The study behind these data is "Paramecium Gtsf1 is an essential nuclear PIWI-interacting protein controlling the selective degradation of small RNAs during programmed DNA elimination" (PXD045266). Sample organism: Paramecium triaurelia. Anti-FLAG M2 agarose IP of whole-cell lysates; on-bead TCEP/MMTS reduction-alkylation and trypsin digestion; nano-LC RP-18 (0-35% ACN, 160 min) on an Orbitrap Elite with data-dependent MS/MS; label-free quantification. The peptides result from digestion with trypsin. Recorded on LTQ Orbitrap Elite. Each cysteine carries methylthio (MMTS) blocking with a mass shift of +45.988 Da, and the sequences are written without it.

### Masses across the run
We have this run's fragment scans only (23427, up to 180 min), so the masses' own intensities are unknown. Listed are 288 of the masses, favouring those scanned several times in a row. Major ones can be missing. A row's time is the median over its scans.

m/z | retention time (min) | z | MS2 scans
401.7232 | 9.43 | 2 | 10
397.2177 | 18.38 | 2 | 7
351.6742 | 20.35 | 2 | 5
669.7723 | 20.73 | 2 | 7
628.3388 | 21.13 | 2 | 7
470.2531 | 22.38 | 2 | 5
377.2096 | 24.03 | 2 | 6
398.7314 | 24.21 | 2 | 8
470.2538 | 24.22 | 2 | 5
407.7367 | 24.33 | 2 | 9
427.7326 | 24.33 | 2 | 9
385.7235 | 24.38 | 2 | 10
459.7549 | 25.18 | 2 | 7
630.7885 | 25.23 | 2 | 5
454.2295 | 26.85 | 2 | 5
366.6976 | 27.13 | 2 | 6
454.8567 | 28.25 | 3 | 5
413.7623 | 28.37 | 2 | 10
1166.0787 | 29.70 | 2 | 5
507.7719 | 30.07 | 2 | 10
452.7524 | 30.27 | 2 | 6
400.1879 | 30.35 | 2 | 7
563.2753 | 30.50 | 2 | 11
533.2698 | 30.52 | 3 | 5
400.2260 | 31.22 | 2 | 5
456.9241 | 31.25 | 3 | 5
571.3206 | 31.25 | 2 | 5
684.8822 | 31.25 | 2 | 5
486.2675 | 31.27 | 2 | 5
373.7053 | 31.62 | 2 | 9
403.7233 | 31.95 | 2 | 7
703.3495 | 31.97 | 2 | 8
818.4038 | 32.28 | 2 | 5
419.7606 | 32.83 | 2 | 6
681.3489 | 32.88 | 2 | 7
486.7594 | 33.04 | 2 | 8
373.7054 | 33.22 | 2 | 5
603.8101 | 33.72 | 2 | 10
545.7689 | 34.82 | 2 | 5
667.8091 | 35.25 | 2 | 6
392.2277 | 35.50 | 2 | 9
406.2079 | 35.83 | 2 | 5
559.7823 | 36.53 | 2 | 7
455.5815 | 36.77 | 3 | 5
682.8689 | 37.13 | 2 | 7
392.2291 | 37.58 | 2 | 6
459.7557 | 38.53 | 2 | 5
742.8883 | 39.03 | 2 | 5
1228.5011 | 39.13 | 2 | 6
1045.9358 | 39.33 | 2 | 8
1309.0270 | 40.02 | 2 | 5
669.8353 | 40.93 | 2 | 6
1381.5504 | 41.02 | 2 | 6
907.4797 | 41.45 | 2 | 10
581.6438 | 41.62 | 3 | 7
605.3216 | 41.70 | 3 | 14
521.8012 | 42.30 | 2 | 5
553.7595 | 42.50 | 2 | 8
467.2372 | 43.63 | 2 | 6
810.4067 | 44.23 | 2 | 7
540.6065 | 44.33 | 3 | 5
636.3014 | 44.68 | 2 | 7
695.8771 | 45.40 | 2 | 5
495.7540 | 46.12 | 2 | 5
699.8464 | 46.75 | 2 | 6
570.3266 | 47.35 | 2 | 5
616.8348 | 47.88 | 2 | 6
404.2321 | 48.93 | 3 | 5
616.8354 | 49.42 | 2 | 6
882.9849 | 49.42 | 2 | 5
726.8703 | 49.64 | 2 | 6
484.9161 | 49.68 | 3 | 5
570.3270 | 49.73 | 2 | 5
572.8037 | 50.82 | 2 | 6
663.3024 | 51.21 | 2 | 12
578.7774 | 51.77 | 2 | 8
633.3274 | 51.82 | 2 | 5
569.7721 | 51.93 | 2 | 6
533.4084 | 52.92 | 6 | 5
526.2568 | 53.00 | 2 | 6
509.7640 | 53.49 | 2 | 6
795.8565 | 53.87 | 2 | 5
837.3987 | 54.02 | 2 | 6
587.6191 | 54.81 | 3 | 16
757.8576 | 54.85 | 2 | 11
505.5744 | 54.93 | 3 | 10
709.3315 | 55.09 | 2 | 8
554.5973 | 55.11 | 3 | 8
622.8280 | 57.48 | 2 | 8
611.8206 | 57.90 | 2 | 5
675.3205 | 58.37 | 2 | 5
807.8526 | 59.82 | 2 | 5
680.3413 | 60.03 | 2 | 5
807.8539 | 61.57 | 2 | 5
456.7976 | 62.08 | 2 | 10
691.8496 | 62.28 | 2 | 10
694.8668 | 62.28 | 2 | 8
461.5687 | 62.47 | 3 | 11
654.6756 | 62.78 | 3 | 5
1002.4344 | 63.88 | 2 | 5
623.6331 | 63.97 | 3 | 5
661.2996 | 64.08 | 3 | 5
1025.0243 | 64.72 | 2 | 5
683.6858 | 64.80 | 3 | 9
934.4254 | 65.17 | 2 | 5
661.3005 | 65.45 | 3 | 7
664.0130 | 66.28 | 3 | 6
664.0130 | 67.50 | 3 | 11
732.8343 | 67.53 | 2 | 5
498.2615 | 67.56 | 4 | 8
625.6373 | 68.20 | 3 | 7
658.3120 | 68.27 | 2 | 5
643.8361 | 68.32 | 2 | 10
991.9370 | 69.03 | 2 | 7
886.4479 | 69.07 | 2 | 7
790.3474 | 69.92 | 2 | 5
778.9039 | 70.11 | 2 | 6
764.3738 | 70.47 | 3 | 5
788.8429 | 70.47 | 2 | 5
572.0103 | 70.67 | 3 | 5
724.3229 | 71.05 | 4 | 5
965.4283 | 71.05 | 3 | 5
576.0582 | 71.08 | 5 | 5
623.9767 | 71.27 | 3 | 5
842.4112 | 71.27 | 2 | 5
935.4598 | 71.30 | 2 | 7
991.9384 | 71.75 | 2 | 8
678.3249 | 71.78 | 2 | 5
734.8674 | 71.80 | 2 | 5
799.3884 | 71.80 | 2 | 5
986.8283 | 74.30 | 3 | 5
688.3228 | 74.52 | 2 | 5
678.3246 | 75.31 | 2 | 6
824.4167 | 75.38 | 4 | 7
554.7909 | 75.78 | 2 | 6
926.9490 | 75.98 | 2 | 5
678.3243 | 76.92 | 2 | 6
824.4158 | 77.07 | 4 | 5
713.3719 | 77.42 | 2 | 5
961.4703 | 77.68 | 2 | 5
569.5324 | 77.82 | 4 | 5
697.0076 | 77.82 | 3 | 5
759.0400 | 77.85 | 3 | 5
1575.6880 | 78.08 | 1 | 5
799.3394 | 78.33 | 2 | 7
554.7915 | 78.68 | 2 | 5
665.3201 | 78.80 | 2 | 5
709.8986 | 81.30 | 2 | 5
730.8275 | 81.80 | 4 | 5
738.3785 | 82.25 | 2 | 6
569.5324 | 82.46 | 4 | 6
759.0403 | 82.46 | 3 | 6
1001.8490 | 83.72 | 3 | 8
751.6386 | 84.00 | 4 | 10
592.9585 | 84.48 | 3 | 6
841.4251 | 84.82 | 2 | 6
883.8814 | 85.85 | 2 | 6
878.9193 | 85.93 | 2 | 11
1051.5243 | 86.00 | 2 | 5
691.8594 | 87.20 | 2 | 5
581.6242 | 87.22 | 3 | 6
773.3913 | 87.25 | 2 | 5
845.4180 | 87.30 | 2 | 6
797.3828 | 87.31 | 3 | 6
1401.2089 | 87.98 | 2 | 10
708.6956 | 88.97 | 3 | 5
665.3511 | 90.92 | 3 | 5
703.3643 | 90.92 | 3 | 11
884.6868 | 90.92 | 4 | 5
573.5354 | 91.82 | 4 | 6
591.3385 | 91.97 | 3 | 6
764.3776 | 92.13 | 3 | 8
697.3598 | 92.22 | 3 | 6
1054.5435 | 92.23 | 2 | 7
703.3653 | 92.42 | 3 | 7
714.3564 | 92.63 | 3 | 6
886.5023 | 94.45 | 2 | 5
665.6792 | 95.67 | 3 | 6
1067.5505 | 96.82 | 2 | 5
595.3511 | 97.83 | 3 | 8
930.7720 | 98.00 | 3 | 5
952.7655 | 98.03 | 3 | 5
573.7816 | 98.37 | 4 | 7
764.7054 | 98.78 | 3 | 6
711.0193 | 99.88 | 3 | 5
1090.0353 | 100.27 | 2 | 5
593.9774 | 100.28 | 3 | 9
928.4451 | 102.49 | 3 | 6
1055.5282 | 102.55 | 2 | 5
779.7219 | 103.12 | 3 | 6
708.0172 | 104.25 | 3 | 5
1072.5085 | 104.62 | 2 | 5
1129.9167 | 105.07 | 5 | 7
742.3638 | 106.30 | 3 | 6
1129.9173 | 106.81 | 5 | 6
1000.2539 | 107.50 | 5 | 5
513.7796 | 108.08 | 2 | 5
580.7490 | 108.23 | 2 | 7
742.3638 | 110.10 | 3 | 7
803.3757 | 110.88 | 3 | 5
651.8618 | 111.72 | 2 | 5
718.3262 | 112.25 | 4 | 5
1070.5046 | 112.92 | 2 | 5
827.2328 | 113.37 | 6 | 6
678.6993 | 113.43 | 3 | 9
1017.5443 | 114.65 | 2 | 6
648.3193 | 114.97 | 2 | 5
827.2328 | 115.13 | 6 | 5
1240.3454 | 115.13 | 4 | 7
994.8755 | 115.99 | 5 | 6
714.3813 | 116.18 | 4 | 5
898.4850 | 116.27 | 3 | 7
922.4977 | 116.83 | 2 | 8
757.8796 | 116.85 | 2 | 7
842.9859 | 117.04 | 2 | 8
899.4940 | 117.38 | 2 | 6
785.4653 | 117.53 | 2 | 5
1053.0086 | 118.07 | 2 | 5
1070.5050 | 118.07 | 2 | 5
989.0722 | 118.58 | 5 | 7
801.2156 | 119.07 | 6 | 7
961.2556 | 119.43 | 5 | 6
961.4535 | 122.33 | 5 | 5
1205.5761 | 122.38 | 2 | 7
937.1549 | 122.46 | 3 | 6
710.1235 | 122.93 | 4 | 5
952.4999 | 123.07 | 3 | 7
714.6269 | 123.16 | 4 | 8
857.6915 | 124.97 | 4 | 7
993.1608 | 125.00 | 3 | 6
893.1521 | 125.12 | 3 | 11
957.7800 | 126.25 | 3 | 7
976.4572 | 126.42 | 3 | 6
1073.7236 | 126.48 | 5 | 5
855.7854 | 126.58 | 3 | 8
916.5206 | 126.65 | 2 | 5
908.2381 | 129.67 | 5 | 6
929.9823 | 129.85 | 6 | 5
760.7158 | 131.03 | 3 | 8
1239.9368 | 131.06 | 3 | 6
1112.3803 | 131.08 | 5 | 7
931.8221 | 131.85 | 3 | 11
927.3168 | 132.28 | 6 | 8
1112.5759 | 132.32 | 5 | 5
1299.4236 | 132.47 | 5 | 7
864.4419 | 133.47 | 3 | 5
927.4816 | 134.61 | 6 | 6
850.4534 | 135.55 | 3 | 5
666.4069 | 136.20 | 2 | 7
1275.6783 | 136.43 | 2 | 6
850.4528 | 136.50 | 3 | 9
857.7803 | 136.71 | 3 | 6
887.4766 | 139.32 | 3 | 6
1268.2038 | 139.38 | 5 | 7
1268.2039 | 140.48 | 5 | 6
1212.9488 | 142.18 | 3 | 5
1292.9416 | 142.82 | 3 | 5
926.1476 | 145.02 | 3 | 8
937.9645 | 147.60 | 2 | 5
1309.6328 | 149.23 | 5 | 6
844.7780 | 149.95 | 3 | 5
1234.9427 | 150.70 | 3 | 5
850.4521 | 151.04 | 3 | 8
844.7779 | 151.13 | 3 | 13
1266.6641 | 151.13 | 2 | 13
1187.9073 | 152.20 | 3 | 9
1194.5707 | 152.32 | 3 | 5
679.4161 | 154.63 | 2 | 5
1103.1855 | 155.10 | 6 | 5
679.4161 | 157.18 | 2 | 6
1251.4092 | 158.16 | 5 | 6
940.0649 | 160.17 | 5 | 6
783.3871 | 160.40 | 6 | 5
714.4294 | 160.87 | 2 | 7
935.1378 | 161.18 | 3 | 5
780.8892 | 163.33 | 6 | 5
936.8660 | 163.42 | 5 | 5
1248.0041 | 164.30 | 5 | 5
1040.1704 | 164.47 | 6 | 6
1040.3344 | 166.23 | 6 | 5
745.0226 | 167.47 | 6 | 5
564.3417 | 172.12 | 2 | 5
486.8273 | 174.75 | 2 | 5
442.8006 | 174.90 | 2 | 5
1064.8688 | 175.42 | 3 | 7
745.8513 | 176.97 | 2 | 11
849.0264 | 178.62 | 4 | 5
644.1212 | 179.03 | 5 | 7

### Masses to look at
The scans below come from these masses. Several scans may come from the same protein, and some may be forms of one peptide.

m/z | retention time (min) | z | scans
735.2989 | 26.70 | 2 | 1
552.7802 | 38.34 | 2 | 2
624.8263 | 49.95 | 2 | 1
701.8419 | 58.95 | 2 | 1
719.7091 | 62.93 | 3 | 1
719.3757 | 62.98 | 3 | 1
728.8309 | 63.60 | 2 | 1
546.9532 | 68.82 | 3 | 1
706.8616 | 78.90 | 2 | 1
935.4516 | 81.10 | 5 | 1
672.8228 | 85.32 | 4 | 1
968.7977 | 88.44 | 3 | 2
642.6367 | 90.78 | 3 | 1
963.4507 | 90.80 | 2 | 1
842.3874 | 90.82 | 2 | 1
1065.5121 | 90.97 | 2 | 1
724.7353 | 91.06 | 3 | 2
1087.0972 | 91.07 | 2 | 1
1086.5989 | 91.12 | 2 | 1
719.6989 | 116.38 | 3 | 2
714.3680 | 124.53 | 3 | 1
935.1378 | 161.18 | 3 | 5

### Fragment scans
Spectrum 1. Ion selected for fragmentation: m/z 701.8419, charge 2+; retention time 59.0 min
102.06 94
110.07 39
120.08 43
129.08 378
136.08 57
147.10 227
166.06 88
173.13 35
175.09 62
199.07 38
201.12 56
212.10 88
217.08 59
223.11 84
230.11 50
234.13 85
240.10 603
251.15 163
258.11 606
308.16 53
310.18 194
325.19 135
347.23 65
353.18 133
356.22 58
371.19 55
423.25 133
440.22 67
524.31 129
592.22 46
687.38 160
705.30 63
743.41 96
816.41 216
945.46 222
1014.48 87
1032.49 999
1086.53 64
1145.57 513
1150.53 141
Identified fragments:
- a1, 102.06
- immonium Y, 136.08
- IS-CO internal, 173.13
- IS internal, 201.12
- SE internal, 217.08
- a2, 230.11
- b2-H2O, 240.10
- b2, 258.11
- y2, 310.18
- b3-H2O, 353.18
- b3, 371.19
- b4-H2O, 440.22
- y4, 524.31
- y5, 687.38
- y6, 816.41
- y7, 945.46
- y8-H2O, 1014.48
- y8, 1032.49
- y9, 1145.57
Plausible peptides: {"EQISEEYTLYK": 0.99}
From: SET domain-containing protein (POCTA_138.1.T1050052, A0A8S1WU67, Paramecium octaurelia)

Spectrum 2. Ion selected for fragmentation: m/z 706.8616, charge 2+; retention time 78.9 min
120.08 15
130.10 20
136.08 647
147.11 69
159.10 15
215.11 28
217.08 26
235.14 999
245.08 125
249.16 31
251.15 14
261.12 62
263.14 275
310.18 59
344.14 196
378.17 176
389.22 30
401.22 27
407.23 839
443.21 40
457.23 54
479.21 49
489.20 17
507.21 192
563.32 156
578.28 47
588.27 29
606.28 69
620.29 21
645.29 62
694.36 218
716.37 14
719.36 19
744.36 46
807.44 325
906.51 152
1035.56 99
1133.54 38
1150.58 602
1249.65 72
Identified fragments:
- immonium Y, 136.08
- a2, 235.14
- PY internal, 261.12
- b2, 263.14
- y2, 310.18
- VDE internal, 344.14
- b3, 378.17
- y3-H2O, 389.22
- VIMG internal, 401.22
- y3, 407.23
- VDEV internal, 443.21
- DEVI internal, 457.23
- a4, 479.21
- b4-H2O, 489.20
- b4, 507.21
- y5, 563.32
- a5, 578.28
- b5-H2O, 588.27
- b5, 606.28
- y6, 694.36
- b6, 719.36
- y7, 807.44
- y8, 906.51
- y9, 1035.56
- y10, 1150.58
- y11, 1249.65
Plausible peptides: {"YVDEVIMGVPYK": 0.99}
From: a variant or close relative of Cytidyltransferase-like domain-containing protein (POCTA_138.1.T0890078, A0A8S1WFU6, Paramecium octaurelia)

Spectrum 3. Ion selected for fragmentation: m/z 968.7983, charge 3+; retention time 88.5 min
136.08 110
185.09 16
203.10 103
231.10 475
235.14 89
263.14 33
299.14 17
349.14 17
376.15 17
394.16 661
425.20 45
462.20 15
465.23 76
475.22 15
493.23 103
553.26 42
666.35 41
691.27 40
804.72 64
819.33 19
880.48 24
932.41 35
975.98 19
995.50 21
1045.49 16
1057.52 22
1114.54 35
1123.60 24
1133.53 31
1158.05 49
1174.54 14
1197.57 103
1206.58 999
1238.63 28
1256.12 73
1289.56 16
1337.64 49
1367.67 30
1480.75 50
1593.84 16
Identified fragments:
- immonium Y, 136.08
- PS internal, 185.09
- a2, 203.10
- b2, 231.10
- YV-CO internal, 235.14
- YV internal, 263.14
- PSN internal, 299.14
- b3-H2O, 376.15
- b3, 394.16
- y3, 425.20
- PSNY internal, 462.20
- a4, 465.23
- b4-H2O, 475.22
- b4, 493.23
- PSNYND internal, 691.27
- y16++, 975.98
- y17++, 1057.52
- y18++, 1114.54
- y9, 1123.60
- y19++, 1158.05
- y20-H2O++, 1197.57
- y20++, 1206.58
- y10, 1238.63
- y21++, 1256.12
- y22++, 1337.64
- y11, 1367.67
- y12, 1480.75
- y13, 1593.84
Plausible peptides: {"TEYVPSNYNDQILEDQDTILKYDK": 0.99}
From: Uncharacterized protein (POCTA_138.1.T0530080, A0A8S1UXJ4, Paramecium octaurelia)

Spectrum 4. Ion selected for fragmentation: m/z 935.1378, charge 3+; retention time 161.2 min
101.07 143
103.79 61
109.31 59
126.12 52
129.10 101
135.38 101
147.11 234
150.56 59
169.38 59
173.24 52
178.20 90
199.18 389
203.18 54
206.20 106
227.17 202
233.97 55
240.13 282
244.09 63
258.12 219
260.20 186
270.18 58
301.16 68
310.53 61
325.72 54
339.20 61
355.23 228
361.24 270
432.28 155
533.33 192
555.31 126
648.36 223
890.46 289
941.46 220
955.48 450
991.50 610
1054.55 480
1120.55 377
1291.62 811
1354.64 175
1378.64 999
Identified fragments: no assignments
Plausible peptides: unknown

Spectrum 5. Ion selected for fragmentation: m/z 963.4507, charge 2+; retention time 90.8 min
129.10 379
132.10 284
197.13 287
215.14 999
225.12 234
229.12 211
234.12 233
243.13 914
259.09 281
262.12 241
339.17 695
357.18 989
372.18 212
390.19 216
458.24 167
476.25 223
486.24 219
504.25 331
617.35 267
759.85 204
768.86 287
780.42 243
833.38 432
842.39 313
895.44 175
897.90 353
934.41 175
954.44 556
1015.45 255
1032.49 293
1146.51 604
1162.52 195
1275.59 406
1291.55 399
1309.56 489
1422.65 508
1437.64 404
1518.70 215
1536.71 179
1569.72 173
Identified fragments:
- y1, 132.10
- a2, 215.14
- b2-H2O, 225.12
- b2, 243.13
- EE internal, 259.09
- b3-H2O, 339.17
- b3, 357.18
- y3-H2O, 372.18
- y3, 390.19
- a4, 476.25
- b4-H2O, 486.24
- b4, 504.25
- y5, 617.35
- b12-H2O++, 759.85
- b12++, 768.86
- y6, 780.42
- b13++, 833.38
- y13++, 842.39
- y7, 895.44
- b14++, 897.90
- parent-H2O++, 954.44
- y8, 1032.49
- y10, 1275.59
- b10-H2O, 1291.55
- b10, 1309.56
- y11, 1422.65
- b11, 1437.64
- b12-H2O, 1518.70
- b12, 1536.71
- y12, 1569.72
Plausible peptides: {"EINFFENHDYKVEEI": 0.99}
From: Cytidyltransferase-like domain-containing protein (POCTA_138.1.T0890078, A0A8S1WFU6, Paramecium octaurelia)

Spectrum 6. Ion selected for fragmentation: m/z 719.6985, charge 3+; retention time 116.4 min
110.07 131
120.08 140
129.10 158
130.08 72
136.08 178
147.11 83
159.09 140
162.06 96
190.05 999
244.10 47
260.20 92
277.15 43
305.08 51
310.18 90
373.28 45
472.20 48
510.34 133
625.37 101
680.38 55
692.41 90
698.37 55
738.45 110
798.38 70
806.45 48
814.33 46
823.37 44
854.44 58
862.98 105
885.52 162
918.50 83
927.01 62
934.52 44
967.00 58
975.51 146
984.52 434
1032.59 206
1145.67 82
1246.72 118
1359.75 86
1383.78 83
Identified fragments:
- immonium H, 110.07
- immonium F, 120.08
- y1-H2O, 129.10
- y1, 147.11
- b1, 190.05
- y2, 260.20
- b2, 305.08
- y3, 373.28
- y4, 510.34
- y5, 625.37
- parent-CH4SO+++, 698.37
- y6, 738.45
- y14++, 862.98
- y7, 885.52
- y15-NH3++, 918.50
- y15++, 927.01
- y16-H2O++, 975.51
- y16++, 984.52
- y8, 1032.59
- y9, 1145.67
- y10, 1246.72
- y11, 1383.78
Plausible peptides: {"(ac)-M(ox)DQNNLHTLFFIDHILK": 0.99}
From: Cytidyltransferase-like domain-containing protein (POCTA_138.1.T0890078, A0A8S1WFU6, Paramecium octaurelia)

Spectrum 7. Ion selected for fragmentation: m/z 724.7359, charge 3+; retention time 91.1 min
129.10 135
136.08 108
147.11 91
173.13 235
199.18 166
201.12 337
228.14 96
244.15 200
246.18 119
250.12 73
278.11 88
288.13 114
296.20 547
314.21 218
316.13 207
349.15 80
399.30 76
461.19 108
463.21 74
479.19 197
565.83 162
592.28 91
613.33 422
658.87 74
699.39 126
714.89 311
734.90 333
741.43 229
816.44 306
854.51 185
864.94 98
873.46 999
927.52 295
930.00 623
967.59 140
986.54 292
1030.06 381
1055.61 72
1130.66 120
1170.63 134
Identified fragments:
- y1-H2O, 129.10
- immonium Y, 136.08
- y1, 147.11
- a2, 173.13
- b2, 201.12
- y2, 246.18
- NY internal, 278.11
- b3-H2O, 296.20
- b3, 314.21
- NYA internal, 349.15
- y12++, 699.39
- y13++, 734.90
- y14++, 816.44
- y15-NH3++, 864.94
- y15++, 873.46
- y8, 927.52
- y16++, 930.00
- y17++, 986.54
- y18++, 1030.06
- y9, 1055.61
- y10, 1170.63
Plausible peptides: {"LSLINYANIDKPEVINEVK": 0.99}
From: Uncharacterized protein (POCTA_138.1.T0950147, A0A8S1WHA2, Paramecium octaurelia)

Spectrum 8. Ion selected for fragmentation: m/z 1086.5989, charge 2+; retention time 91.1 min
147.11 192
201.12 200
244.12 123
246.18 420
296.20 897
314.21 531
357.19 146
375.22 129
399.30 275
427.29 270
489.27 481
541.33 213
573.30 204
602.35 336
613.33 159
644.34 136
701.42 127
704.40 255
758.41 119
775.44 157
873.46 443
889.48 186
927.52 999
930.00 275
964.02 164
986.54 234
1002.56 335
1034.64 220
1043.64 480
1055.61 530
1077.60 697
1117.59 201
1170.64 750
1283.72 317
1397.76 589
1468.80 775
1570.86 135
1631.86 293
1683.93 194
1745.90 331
Same neutral mass as scan 7, at another charge and at about the same time. Shared peaks include scan 7's y1, y2, y8, y9, y10, y15++, y16++ and y17++.
Identified fragments:
- y1, 147.11
- b2, 201.12
- y2, 246.18
- b3-H2O, 296.20
- b3, 314.21
- y3, 375.22
- y4, 489.27
- b5, 541.33
- y5, 602.35
- y6, 701.42
- b6, 704.40
- b7-NH3, 758.41
- b7, 775.44
- y15++, 873.46
- b8, 889.48
- y8, 927.52
- y16++, 930.00
- b17++, 964.02
- y17++, 986.54
- b9, 1002.56
- y9, 1055.61
- parent-H2O++, 1077.60
- b10, 1117.59
- y10, 1170.64
- y11, 1283.72
- y12, 1397.76
- y13, 1468.80
- b14, 1570.86
- y14, 1631.86
- b15, 1683.93
- y15, 1745.90
Plausible peptides: {"LSLINYANIDKPEVINEVK": 0.99}
From: Uncharacterized protein (POCTA_138.1.T0950147, A0A8S1WHA2, Paramecium octaurelia)

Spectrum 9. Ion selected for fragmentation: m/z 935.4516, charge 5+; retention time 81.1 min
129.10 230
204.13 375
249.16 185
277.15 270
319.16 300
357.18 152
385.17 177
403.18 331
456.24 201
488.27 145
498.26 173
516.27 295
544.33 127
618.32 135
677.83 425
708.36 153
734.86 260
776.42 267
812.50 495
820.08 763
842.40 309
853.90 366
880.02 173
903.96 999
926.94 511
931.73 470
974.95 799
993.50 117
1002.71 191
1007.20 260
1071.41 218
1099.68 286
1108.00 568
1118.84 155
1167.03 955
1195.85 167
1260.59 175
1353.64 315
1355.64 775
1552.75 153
Identified fragments:
- a2, 249.16
- b2, 277.15
- y9++, 544.33
- y17+++, 708.36
- b6, 776.42
- y7, 812.50
- y20+++, 820.08
- y36^5, 880.02
- y16++, 993.50
- b18++, 1108.00
- b29+++, 1195.85
- b10, 1260.59
Plausible peptides: {"LYIEKEPEEEPQDQQKDDPTHHDNFYETEFKPNSLLLR selected as M+1": 0.60, "anything else": 0.40}
From: SET domain-containing protein (POCTA_138.1.T1050052, A0A8S1WU67, Paramecium octaurelia), if the peptide is right

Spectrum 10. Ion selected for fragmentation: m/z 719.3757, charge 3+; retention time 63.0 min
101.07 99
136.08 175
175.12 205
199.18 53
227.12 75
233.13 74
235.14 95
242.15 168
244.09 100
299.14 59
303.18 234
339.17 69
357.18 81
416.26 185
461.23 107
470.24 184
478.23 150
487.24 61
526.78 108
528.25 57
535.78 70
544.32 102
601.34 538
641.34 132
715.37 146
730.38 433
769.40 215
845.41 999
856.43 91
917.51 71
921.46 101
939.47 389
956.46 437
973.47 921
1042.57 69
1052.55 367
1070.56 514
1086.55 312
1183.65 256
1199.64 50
Identified fragments:
- immonium Q, 101.07
- immonium Y, 136.08
- y1, 175.12
- a2, 235.14
- LQ internal, 242.15
- QD internal, 244.09
- y2, 303.18
- LQD internal, 357.18
- y3, 416.26
- b8-H2O++, 470.24
- y8-H2O++, 478.23
- y8++, 487.24
- b9-H2O++, 526.78
- b4, 528.25
- b9++, 535.78
- y4, 544.32
- y5, 601.34
- b5, 641.34
- y6, 730.38
- b6, 769.40
- y7, 845.41
- b7, 856.43
- b8-H2O, 939.47
- y8, 973.47
- a9, 1042.57
- b9-H2O, 1052.55
- b9, 1070.56
- y9, 1086.55
- b10, 1183.65
- y10, 1199.64
Plausible peptides: {"YVQHLQSTLLQDEGQIQR": 0.99}
From: SET domain-containing protein (POCTA_138.1.T1050052, A0A8S1WU67, Paramecium octaurelia)

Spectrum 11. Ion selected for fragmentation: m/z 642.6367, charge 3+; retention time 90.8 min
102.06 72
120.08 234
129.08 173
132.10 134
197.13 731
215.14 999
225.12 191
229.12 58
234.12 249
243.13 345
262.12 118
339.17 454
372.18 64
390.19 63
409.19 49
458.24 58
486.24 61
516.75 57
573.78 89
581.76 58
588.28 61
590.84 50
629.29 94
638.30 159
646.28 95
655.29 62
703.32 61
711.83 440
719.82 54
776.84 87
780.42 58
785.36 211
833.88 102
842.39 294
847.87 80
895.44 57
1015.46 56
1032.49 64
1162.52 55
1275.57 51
The same neutral mass as scan 5, in a different charge state and at about the same time. Shared peaks include scan 5's b2, y1, y3, y6, y7, y8, y10 and y13++.
Identified fragments:
- a1, 102.06
- immonium F, 120.08
- y1, 132.10
- a2, 215.14
- b2-H2O, 225.12
- VE internal, 229.12
- NF-CO internal, 234.12
- b2, 243.13
- NF internal, 262.12
- b3-H2O, 339.17
- y3-H2O, 372.18
- y3, 390.19
- NFF internal, 409.19
- b4-H2O, 486.24
- y8++, 516.75
- y9++, 573.78
- y10-H2O++, 629.29
- y10++, 638.30
- y11-NH3++, 703.32
- y11++, 711.83
- y12-NH3++, 776.84
- y6, 780.42
- y12++, 785.36
- y13-NH3++, 833.88
- y13++, 842.39
- y7, 895.44
- y8, 1032.49
- y10, 1275.57
Plausible peptides: {"EINFFENHDYKVEEI": 0.99}
From: Cytidyltransferase-like domain-containing protein (POCTA_138.1.T0890078, A0A8S1WFU6, Paramecium octaurelia)

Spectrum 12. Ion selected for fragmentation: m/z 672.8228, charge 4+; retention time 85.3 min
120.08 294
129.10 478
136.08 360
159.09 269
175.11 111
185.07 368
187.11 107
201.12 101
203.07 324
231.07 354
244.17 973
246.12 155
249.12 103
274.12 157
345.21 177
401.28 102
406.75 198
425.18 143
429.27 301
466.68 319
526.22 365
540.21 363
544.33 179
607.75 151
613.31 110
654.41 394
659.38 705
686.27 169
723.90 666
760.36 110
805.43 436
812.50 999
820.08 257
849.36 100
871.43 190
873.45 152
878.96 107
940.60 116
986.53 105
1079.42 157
Identified fragments:
- immonium F, 120.08
- immonium Y, 136.08
- SL internal, 201.12
- y3, 401.28
- y7++, 406.75
- NFY internal, 425.18
- b8++, 466.68
- b9++, 540.21
- y9++, 544.33
- y11++, 659.38
- b11++, 686.27
- y12++, 723.90
- y13++, 805.43
- y7, 812.50
- y20+++, 820.08
- y14++, 878.96
- y8, 940.60
- b9, 1079.42
Plausible peptides: {"DDPTHHDNFYETEFKPNSLLLR": 0.90}
From: SET domain-containing protein (POCTA_138.1.T1050052, A0A8S1WU67, Paramecium octaurelia)

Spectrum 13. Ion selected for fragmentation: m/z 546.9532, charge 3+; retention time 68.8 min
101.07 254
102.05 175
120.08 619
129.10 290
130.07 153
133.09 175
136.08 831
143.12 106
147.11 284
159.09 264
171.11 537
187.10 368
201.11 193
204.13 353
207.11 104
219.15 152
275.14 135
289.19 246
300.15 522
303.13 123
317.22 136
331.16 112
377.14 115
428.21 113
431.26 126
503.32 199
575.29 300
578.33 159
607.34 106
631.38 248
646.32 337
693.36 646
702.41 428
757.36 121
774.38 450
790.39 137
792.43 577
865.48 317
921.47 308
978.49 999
Identified fragments:
- immonium Q, 101.07
- immonium F, 120.08
- y1-H2O, 129.10
- immonium Y, 136.08
- y1, 147.11
- y3, 289.19
- b3, 331.16
- b4, 428.21
- y5, 503.32
- b5, 575.29
- y6, 631.38
- b6, 646.32
- y7, 702.41
- b7-NH3, 757.36
- b7, 774.38
- y8, 865.48
Plausible peptides: {"KSDPFAQYAQTLAAK": 0.99}
From: KOW domain-containing protein (PSON_ATCC_30995.1.T0590081, A0A8S1NH92, Paramecium sonneborni)

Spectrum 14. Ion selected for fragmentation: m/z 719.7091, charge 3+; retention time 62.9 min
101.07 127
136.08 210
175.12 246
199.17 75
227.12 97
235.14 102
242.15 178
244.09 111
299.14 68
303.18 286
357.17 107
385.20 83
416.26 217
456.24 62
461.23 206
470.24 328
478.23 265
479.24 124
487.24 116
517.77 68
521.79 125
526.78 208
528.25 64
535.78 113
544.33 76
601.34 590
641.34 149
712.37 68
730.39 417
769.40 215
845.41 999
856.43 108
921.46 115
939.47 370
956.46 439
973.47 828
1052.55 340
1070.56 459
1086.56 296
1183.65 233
Identified fragments:
- immonium Q, 101.07
- immonium Y, 136.08
- y1, 175.12
- a2, 235.14
- LQ internal, 242.15
- QD internal, 244.09
- y2, 303.18
- b6++, 385.20
- y3, 416.26
- b8-H2O++, 470.24
- y8-H2O++, 478.23
- b8++, 479.24
- y8++, 487.24
- b9-H2O++, 526.78
- b4, 528.25
- b9++, 535.78
- y5, 601.34
- b5, 641.34
- y6-H2O, 712.37
- y6, 730.39
- b6, 769.40
- y7, 845.41
- b7, 856.43
- b8-H2O, 939.47
- y8, 973.47
- b9-H2O, 1052.55
- b9, 1070.56
- y9, 1086.56
- b10, 1183.65
Plausible peptides: {"YVQHLQSTLLQDEGQIQR selected as M+1": 0.99}
From: SET domain-containing protein (POCTA_138.1.T1050052, A0A8S1WU67, Paramecium octaurelia)

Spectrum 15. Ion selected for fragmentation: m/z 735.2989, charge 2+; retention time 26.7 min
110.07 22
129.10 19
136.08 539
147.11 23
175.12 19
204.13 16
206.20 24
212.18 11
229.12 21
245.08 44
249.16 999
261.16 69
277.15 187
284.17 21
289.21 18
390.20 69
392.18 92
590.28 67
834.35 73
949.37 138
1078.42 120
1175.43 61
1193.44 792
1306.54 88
Identified fragments:
- y1-H2O, 129.10
- immonium Y, 136.08
- y1, 147.11
- y2, 204.13
- ID internal, 229.12
- DE internal, 245.08
- a2, 249.16
- y3, 261.16
- b2, 277.15
- y4, 390.20
- b3, 392.18
- y6, 590.28
- y8, 834.35
- y9, 949.37
- y10, 1078.42
- y11-H2O, 1175.43
- y11, 1193.44
- y12, 1306.54
Plausible peptides: {"YIDEDDEAEEGGK": 0.99}
From: CS domain-containing protein (POCTA_138.1.T0110209, A0A8S1SFW5, Paramecium octaurelia)

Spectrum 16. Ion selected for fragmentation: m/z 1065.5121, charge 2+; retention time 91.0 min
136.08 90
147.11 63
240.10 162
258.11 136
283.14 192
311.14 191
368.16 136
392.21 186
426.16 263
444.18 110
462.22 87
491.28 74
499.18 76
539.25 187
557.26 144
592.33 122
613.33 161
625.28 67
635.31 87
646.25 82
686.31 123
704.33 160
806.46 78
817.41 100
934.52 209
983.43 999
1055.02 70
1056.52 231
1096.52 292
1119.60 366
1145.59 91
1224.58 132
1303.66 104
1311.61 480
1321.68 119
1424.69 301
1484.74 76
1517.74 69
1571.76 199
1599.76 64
Identified fragments:
- immonium Y, 136.08
- b2-H2O, 240.10
- b3-H2O, 311.14
- b4-H2O, 426.16
- b4, 444.18
- y4, 462.22
- b5-H2O, 539.25
- b5, 557.26
- y5, 625.28
- b6-H2O, 686.31
- b6, 704.33
- b7, 817.41
- y9, 983.43
- y10, 1096.52
- b10, 1145.59
- y11, 1224.58
- y12, 1311.61
- y13, 1424.69
- y14, 1571.76
Plausible peptides: {"EQADLFLSQLPSSSYGEEK selected as M+2": 0.99}
From: Cytidyltransferase-like domain-containing protein (POCTA_138.1.T0890078, A0A8S1WFU6, Paramecium octaurelia)

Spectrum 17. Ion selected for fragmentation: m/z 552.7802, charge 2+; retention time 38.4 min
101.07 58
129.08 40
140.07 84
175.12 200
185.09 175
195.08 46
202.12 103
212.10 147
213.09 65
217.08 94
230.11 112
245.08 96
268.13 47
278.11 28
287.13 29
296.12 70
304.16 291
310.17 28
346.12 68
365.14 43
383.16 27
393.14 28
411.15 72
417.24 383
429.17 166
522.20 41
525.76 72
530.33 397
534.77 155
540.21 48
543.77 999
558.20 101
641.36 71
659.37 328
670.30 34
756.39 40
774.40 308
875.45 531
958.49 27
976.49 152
Identified fragments:
- a1, 101.07
- y1, 175.12
- a2, 202.12
- b2-H2O, 212.10
- b2-NH3, 213.09
- TD internal, 217.08
- b2, 230.11
- DE internal, 245.08
- y2-NH3, 287.13
- y2, 304.16
- TDE internal, 346.12
- y3, 417.24
- b4-NH3, 429.17
- y4, 530.33
- parent-H2O++, 543.77
- b5-NH3, 558.20
- y5-H2O, 641.36
- y5, 659.37
- b6-H2O, 670.30
- y6-H2O, 756.39
- y6, 774.40
- y7, 875.45
- y8-H2O, 958.49
- y8, 976.49
Plausible peptides: {"QTTDELIER": 0.99}
From: a variant or close relative of Cytidyltransferase-like domain-containing protein (POCTA_138.1.T0890078, A0A8S1WFU6, Paramecium octaurelia)

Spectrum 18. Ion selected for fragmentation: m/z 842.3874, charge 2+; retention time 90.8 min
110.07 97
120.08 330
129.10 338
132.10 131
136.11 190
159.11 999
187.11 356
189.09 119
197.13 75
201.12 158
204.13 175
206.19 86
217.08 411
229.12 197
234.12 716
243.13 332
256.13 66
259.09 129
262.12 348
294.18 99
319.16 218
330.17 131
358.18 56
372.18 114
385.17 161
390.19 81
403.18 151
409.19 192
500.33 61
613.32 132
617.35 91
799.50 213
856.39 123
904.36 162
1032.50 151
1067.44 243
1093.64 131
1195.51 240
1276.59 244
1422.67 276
Relative to scan 5, the neutral mass is about 242.13 Da lighter. Recurring here: scan 5's y1, y3, y5, y8 and y11. Shifted by that mass: scan 5's b4 to 262.12 (b2 here), b10 to 1067.44 (b8 here), b11 to 1195.51 (b9 here).
Identified fragments:
- immonium H, 110.07
- immonium F, 120.08
- y1, 132.10
- VE-CO internal, 201.12
- VE internal, 229.12
- a2, 234.12
- y2-H2O, 243.13
- EE internal, 259.09
- b2, 262.12
- y3-H2O, 372.18
- y3, 390.19
- b3, 409.19
- y5, 617.35
- b7, 904.36
- y8, 1032.50
- b8, 1067.44
- b9, 1195.51
- b10-H2O, 1276.59
- y11, 1422.67
Plausible peptides: {"NFFENHDYKVEEI": 0.99}
From: Cytidyltransferase-like domain-containing protein (POCTA_138.1.T0890078, A0A8S1WFU6, Paramecium octaurelia)

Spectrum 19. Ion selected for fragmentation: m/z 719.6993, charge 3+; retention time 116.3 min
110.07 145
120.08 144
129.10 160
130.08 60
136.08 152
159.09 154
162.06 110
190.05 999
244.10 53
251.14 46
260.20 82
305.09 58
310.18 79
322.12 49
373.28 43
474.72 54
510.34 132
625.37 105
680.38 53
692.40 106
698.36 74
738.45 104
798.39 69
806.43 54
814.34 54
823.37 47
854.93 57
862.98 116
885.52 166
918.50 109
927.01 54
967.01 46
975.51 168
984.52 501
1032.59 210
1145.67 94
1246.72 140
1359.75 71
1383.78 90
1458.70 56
Same precursor as scan 6 and at about the same time. Shared peaks include that scan's y7, y8, y9, y10, y11, y14++, y15++ and y16++.
Identified fragments:
- immonium H, 110.07
- immonium F, 120.08
- b1, 190.05
- y2, 260.20
- y3, 373.28
- y4, 510.34
- y5, 625.37
- parent-CH4SO+++, 698.36
- y6, 738.45
- y14++, 862.98
- y7, 885.52
- y15-NH3++, 918.50
- y15++, 927.01
- y16-H2O++, 975.51
- y16++, 984.52
- y8, 1032.59
- y9, 1145.67
- y10, 1246.72
- y11, 1383.78
Plausible peptides: {"(ac)-M(ox)DQNNLHTLFFIDHILK": 0.99}
From: Cytidyltransferase-like domain-containing protein (POCTA_138.1.T0890078, A0A8S1WFU6, Paramecium octaurelia)

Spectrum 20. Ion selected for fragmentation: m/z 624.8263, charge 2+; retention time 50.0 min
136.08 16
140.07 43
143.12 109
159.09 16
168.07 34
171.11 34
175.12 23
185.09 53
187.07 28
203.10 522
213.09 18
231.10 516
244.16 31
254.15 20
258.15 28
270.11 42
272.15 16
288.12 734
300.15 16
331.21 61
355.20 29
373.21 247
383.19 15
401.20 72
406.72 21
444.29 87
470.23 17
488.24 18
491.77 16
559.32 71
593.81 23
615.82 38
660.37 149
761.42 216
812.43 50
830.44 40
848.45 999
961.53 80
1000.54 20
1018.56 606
Identified fragments:
- y1, 175.12
- EG internal, 187.07
- a2, 203.10
- b2, 231.10
- GIS internal, 258.15
- b3-H2O, 270.11
- b3, 288.12
- y3, 331.21
- a4, 373.21
- b4-H2O, 383.19
- b4, 401.20
- y4, 444.29
- b5-H2O, 470.23
- b5, 488.24
- y5, 559.32
- parent-H2O++, 615.82
- y6, 660.37
- y7, 761.42
- y8-H2O, 830.44
- y8, 848.45
- y9, 961.53
- y10-H2O, 1000.54
- y10, 1018.56
Plausible peptides: {"TEGISTTDIVGR": 0.99}
From: Cytidyltransferase-like domain-containing protein (POCTA_138.1.T0890078, A0A8S1WFU6, Paramecium octaurelia)

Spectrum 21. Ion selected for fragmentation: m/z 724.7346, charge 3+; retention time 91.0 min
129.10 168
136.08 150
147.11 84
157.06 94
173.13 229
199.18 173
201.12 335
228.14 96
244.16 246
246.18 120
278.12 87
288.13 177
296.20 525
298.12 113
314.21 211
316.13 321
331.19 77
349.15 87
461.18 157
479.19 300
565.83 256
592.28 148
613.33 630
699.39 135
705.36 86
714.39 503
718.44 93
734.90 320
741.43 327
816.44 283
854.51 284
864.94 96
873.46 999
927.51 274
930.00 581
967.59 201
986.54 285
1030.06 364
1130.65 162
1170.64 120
Same neutral mass as scan 8, in a different charge state and at about the same time. Shared peaks include that scan's b3, y1, y2, y8, y10, y15++, y16++ and y17++.
Identified fragments:
- y1-H2O, 129.10
- immonium Y, 136.08
- y1, 147.11
- a2, 173.13
- b2, 201.12
- y2, 246.18
- b3-H2O, 296.20
- b3, 314.21
- NYA internal, 349.15
- y12++, 699.39
- y13++, 734.90
- y14++, 816.44
- y15-NH3++, 864.94
- y15++, 873.46
- y8, 927.51
- y16++, 930.00
- y17++, 986.54
- y18++, 1030.06
- y10, 1170.64
Plausible peptides: {"LSLINYANIDKPEVINEVK": 0.99}
From: Uncharacterized protein (POCTA_138.1.T0950147, A0A8S1WHA2, Paramecium octaurelia)

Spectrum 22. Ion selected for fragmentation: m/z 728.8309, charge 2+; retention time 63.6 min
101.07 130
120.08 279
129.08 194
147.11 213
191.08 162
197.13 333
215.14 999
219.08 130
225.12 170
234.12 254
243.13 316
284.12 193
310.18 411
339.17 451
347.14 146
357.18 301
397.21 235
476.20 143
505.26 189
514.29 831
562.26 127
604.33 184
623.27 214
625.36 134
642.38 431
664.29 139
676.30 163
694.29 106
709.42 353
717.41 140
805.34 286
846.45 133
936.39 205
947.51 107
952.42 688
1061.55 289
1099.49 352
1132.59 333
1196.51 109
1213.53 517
Identified fragments:
- immonium F, 120.08
- y1, 147.11
- a2, 215.14
- b2-H2O, 225.12
- y2, 310.18
- b3-H2O, 339.17
- b3, 357.18
- y4, 562.26
- y5, 676.30
- y6, 805.34
- y7, 952.42
- y8, 1099.49
- y9-NH3, 1196.51
- y9, 1213.53
Plausible peptides: {"EINFFENHDYK selected as M+1": 0.99}
From: Cytidyltransferase-like domain-containing protein (POCTA_138.1.T0890078, A0A8S1WFU6, Paramecium octaurelia)

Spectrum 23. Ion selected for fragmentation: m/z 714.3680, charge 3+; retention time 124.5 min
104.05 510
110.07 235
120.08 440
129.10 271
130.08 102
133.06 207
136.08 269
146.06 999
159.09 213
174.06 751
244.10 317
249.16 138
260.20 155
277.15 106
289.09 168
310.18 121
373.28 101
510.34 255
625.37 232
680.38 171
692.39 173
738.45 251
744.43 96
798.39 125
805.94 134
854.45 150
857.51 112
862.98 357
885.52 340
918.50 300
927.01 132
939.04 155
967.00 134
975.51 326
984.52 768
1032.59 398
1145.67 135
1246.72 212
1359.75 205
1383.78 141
Compared with scan 6, the neutral mass is about 15.99 Da lighter. Recurring here: scan 6's y7, y8, y9, y10, y11, y14++, y15++ and y16++. Moved by the same mass: scan 6's b1 to 174.06, b2 to 289.09.
Identified fragments:
- immonium M, 104.05
- immonium H, 110.07
- immonium F, 120.08
- a1, 146.06
- b1, 174.06
- y2, 260.20
- b2, 289.09
- y3, 373.28
- y4, 510.34
- y5, 625.37
- y11++, 692.39
- y6, 738.45
- y14++, 862.98
- y7, 885.52
- y15-NH3++, 918.50
- y15++, 927.01
- y16-H2O++, 975.51
- y16++, 984.52
- y8, 1032.59
- y9, 1145.67
- y10, 1246.72
- y11, 1383.78
Plausible peptides: {"(ac)-MDQNNLHTLFFIDHILK": 0.99}
From: Cytidyltransferase-like domain-containing protein (POCTA_138.1.T0890078, A0A8S1WFU6, Paramecium octaurelia)

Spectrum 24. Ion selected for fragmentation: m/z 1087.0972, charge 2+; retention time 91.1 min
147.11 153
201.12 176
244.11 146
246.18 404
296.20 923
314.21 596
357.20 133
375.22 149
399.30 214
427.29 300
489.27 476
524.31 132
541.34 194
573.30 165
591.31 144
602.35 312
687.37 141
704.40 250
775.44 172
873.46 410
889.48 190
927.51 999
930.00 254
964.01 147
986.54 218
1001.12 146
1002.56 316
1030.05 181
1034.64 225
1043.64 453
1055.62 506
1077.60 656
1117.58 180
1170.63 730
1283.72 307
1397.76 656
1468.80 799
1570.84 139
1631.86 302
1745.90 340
Identified fragments:
- y1, 147.11
- b2, 201.12
- y2, 246.18
- b3-H2O, 296.20
- b3, 314.21
- y3, 375.22
- y4, 489.27
- b5-NH3, 524.31
- b5, 541.34
- y5, 602.35
- b6-NH3, 687.37
- b6, 704.40
- b7, 775.44
- y15++, 873.46
- b8, 889.48
- y8, 927.51
- y16++, 930.00
- b17++, 964.01
- y17++, 986.54
- b9, 1002.56
- y18++, 1030.05
- y9, 1055.62
- parent-H2O++, 1077.60
- b10, 1117.58
- y10, 1170.63
- y11, 1283.72
- y12, 1397.76
- y13, 1468.80
- b14, 1570.84
- y14, 1631.86
- y15, 1745.90
Plausible peptides: {"LSLINYANIDKPEVINEVK selected as M+1": 0.99}
From: Uncharacterized protein (POCTA_138.1.T0950147, A0A8S1WHA2, Paramecium octaurelia)

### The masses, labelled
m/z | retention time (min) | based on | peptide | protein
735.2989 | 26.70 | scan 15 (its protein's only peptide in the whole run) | YIDEDDEAEEGGK | CS domain-containing protein (A0A8S1SFW5) (rests on one peptide)
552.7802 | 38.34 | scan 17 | QTTDELIER | a variant or close relative of Cytidyltransferase-like domain-containing protein (A0A8S1WFU6)
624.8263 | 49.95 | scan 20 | TEGISTTDIVGR | Cytidyltransferase-like domain-containing protein (A0A8S1WFU6)
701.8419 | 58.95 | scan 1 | EQISEEYTLYK | SET domain-containing protein (A0A8S1WU67)
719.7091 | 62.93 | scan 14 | YVQHLQSTLLQDEGQIQR selected as M+1 | SET domain-containing protein (A0A8S1WU67)
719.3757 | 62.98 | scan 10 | YVQHLQSTLLQDEGQIQR | SET domain-containing protein (A0A8S1WU67)
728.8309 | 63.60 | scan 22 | EINFFENHDYK selected as M+1 | Cytidyltransferase-like domain-containing protein (A0A8S1WFU6)
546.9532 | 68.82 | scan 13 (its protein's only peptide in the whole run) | KSDPFAQYAQTLAAK | KOW domain-containing protein (A0A8S1NH92) (rests on one peptide)
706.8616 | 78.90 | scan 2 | YVDEVIMGVPYK | a variant or close relative of Cytidyltransferase-like domain-containing protein (A0A8S1WFU6)
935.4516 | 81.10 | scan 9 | LYIEKEPEEEPQDQQKDDPTHHDNFYETEFKPNSLLLR selected as M+1 (uncertain) | SET domain-containing protein (A0A8S1WU67), if the peptide is right
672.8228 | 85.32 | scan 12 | DDPTHHDNFYETEFKPNSLLLR | SET domain-containing protein (A0A8S1WU67)
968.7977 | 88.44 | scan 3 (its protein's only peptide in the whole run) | TEYVPSNYNDQILEDQDTILKYDK | Uncharacterized protein (A0A8S1UXJ4) (rests on one peptide)
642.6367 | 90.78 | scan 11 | EINFFENHDYKVEEI | Cytidyltransferase-like domain-containing protein (A0A8S1WFU6)
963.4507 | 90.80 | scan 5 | EINFFENHDYKVEEI | Cytidyltransferase-like domain-containing protein (A0A8S1WFU6)
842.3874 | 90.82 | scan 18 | NFFENHDYKVEEI | Cytidyltransferase-like domain-containing protein (A0A8S1WFU6)
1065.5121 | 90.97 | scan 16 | EQADLFLSQLPSSSYGEEK selected as M+2 | Cytidyltransferase-like domain-containing protein (A0A8S1WFU6)
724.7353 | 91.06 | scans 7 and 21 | LSLINYANIDKPEVINEVK | Uncharacterized protein (A0A8S1WHA2)
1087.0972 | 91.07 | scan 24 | LSLINYANIDKPEVINEVK selected as M+1 | Uncharacterized protein (A0A8S1WHA2)
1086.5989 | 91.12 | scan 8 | LSLINYANIDKPEVINEVK | Uncharacterized protein (A0A8S1WHA2)
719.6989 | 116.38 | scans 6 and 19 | (ac)-M(ox)DQNNLHTLFFIDHILK | Cytidyltransferase-like domain-containing protein (A0A8S1WFU6)
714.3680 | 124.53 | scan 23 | (ac)-MDQNNLHTLFFIDHILK | Cytidyltransferase-like domain-containing protein (A0A8S1WFU6)
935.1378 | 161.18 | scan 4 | unlabelled | -

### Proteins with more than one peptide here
- Scans 1, 10, 12 and 14: 3 peptides of SET domain-containing protein (POCTA_138.1.T1050052, A0A8S1WU67, Paramecium octaurelia). These scans cover residues 9-19, 21-38 and 234-255 of its 589 residues. Scan 9 may belong here too.
- Scans 2, 5, 6, 11, 16, 17, 18, 19, 20, 22 and 23: 8 peptides of Cytidyltransferase-like domain-containing protein (POCTA_138.1.T0890078, A0A8S1WFU6, Paramecium octaurelia) or of its close relatives.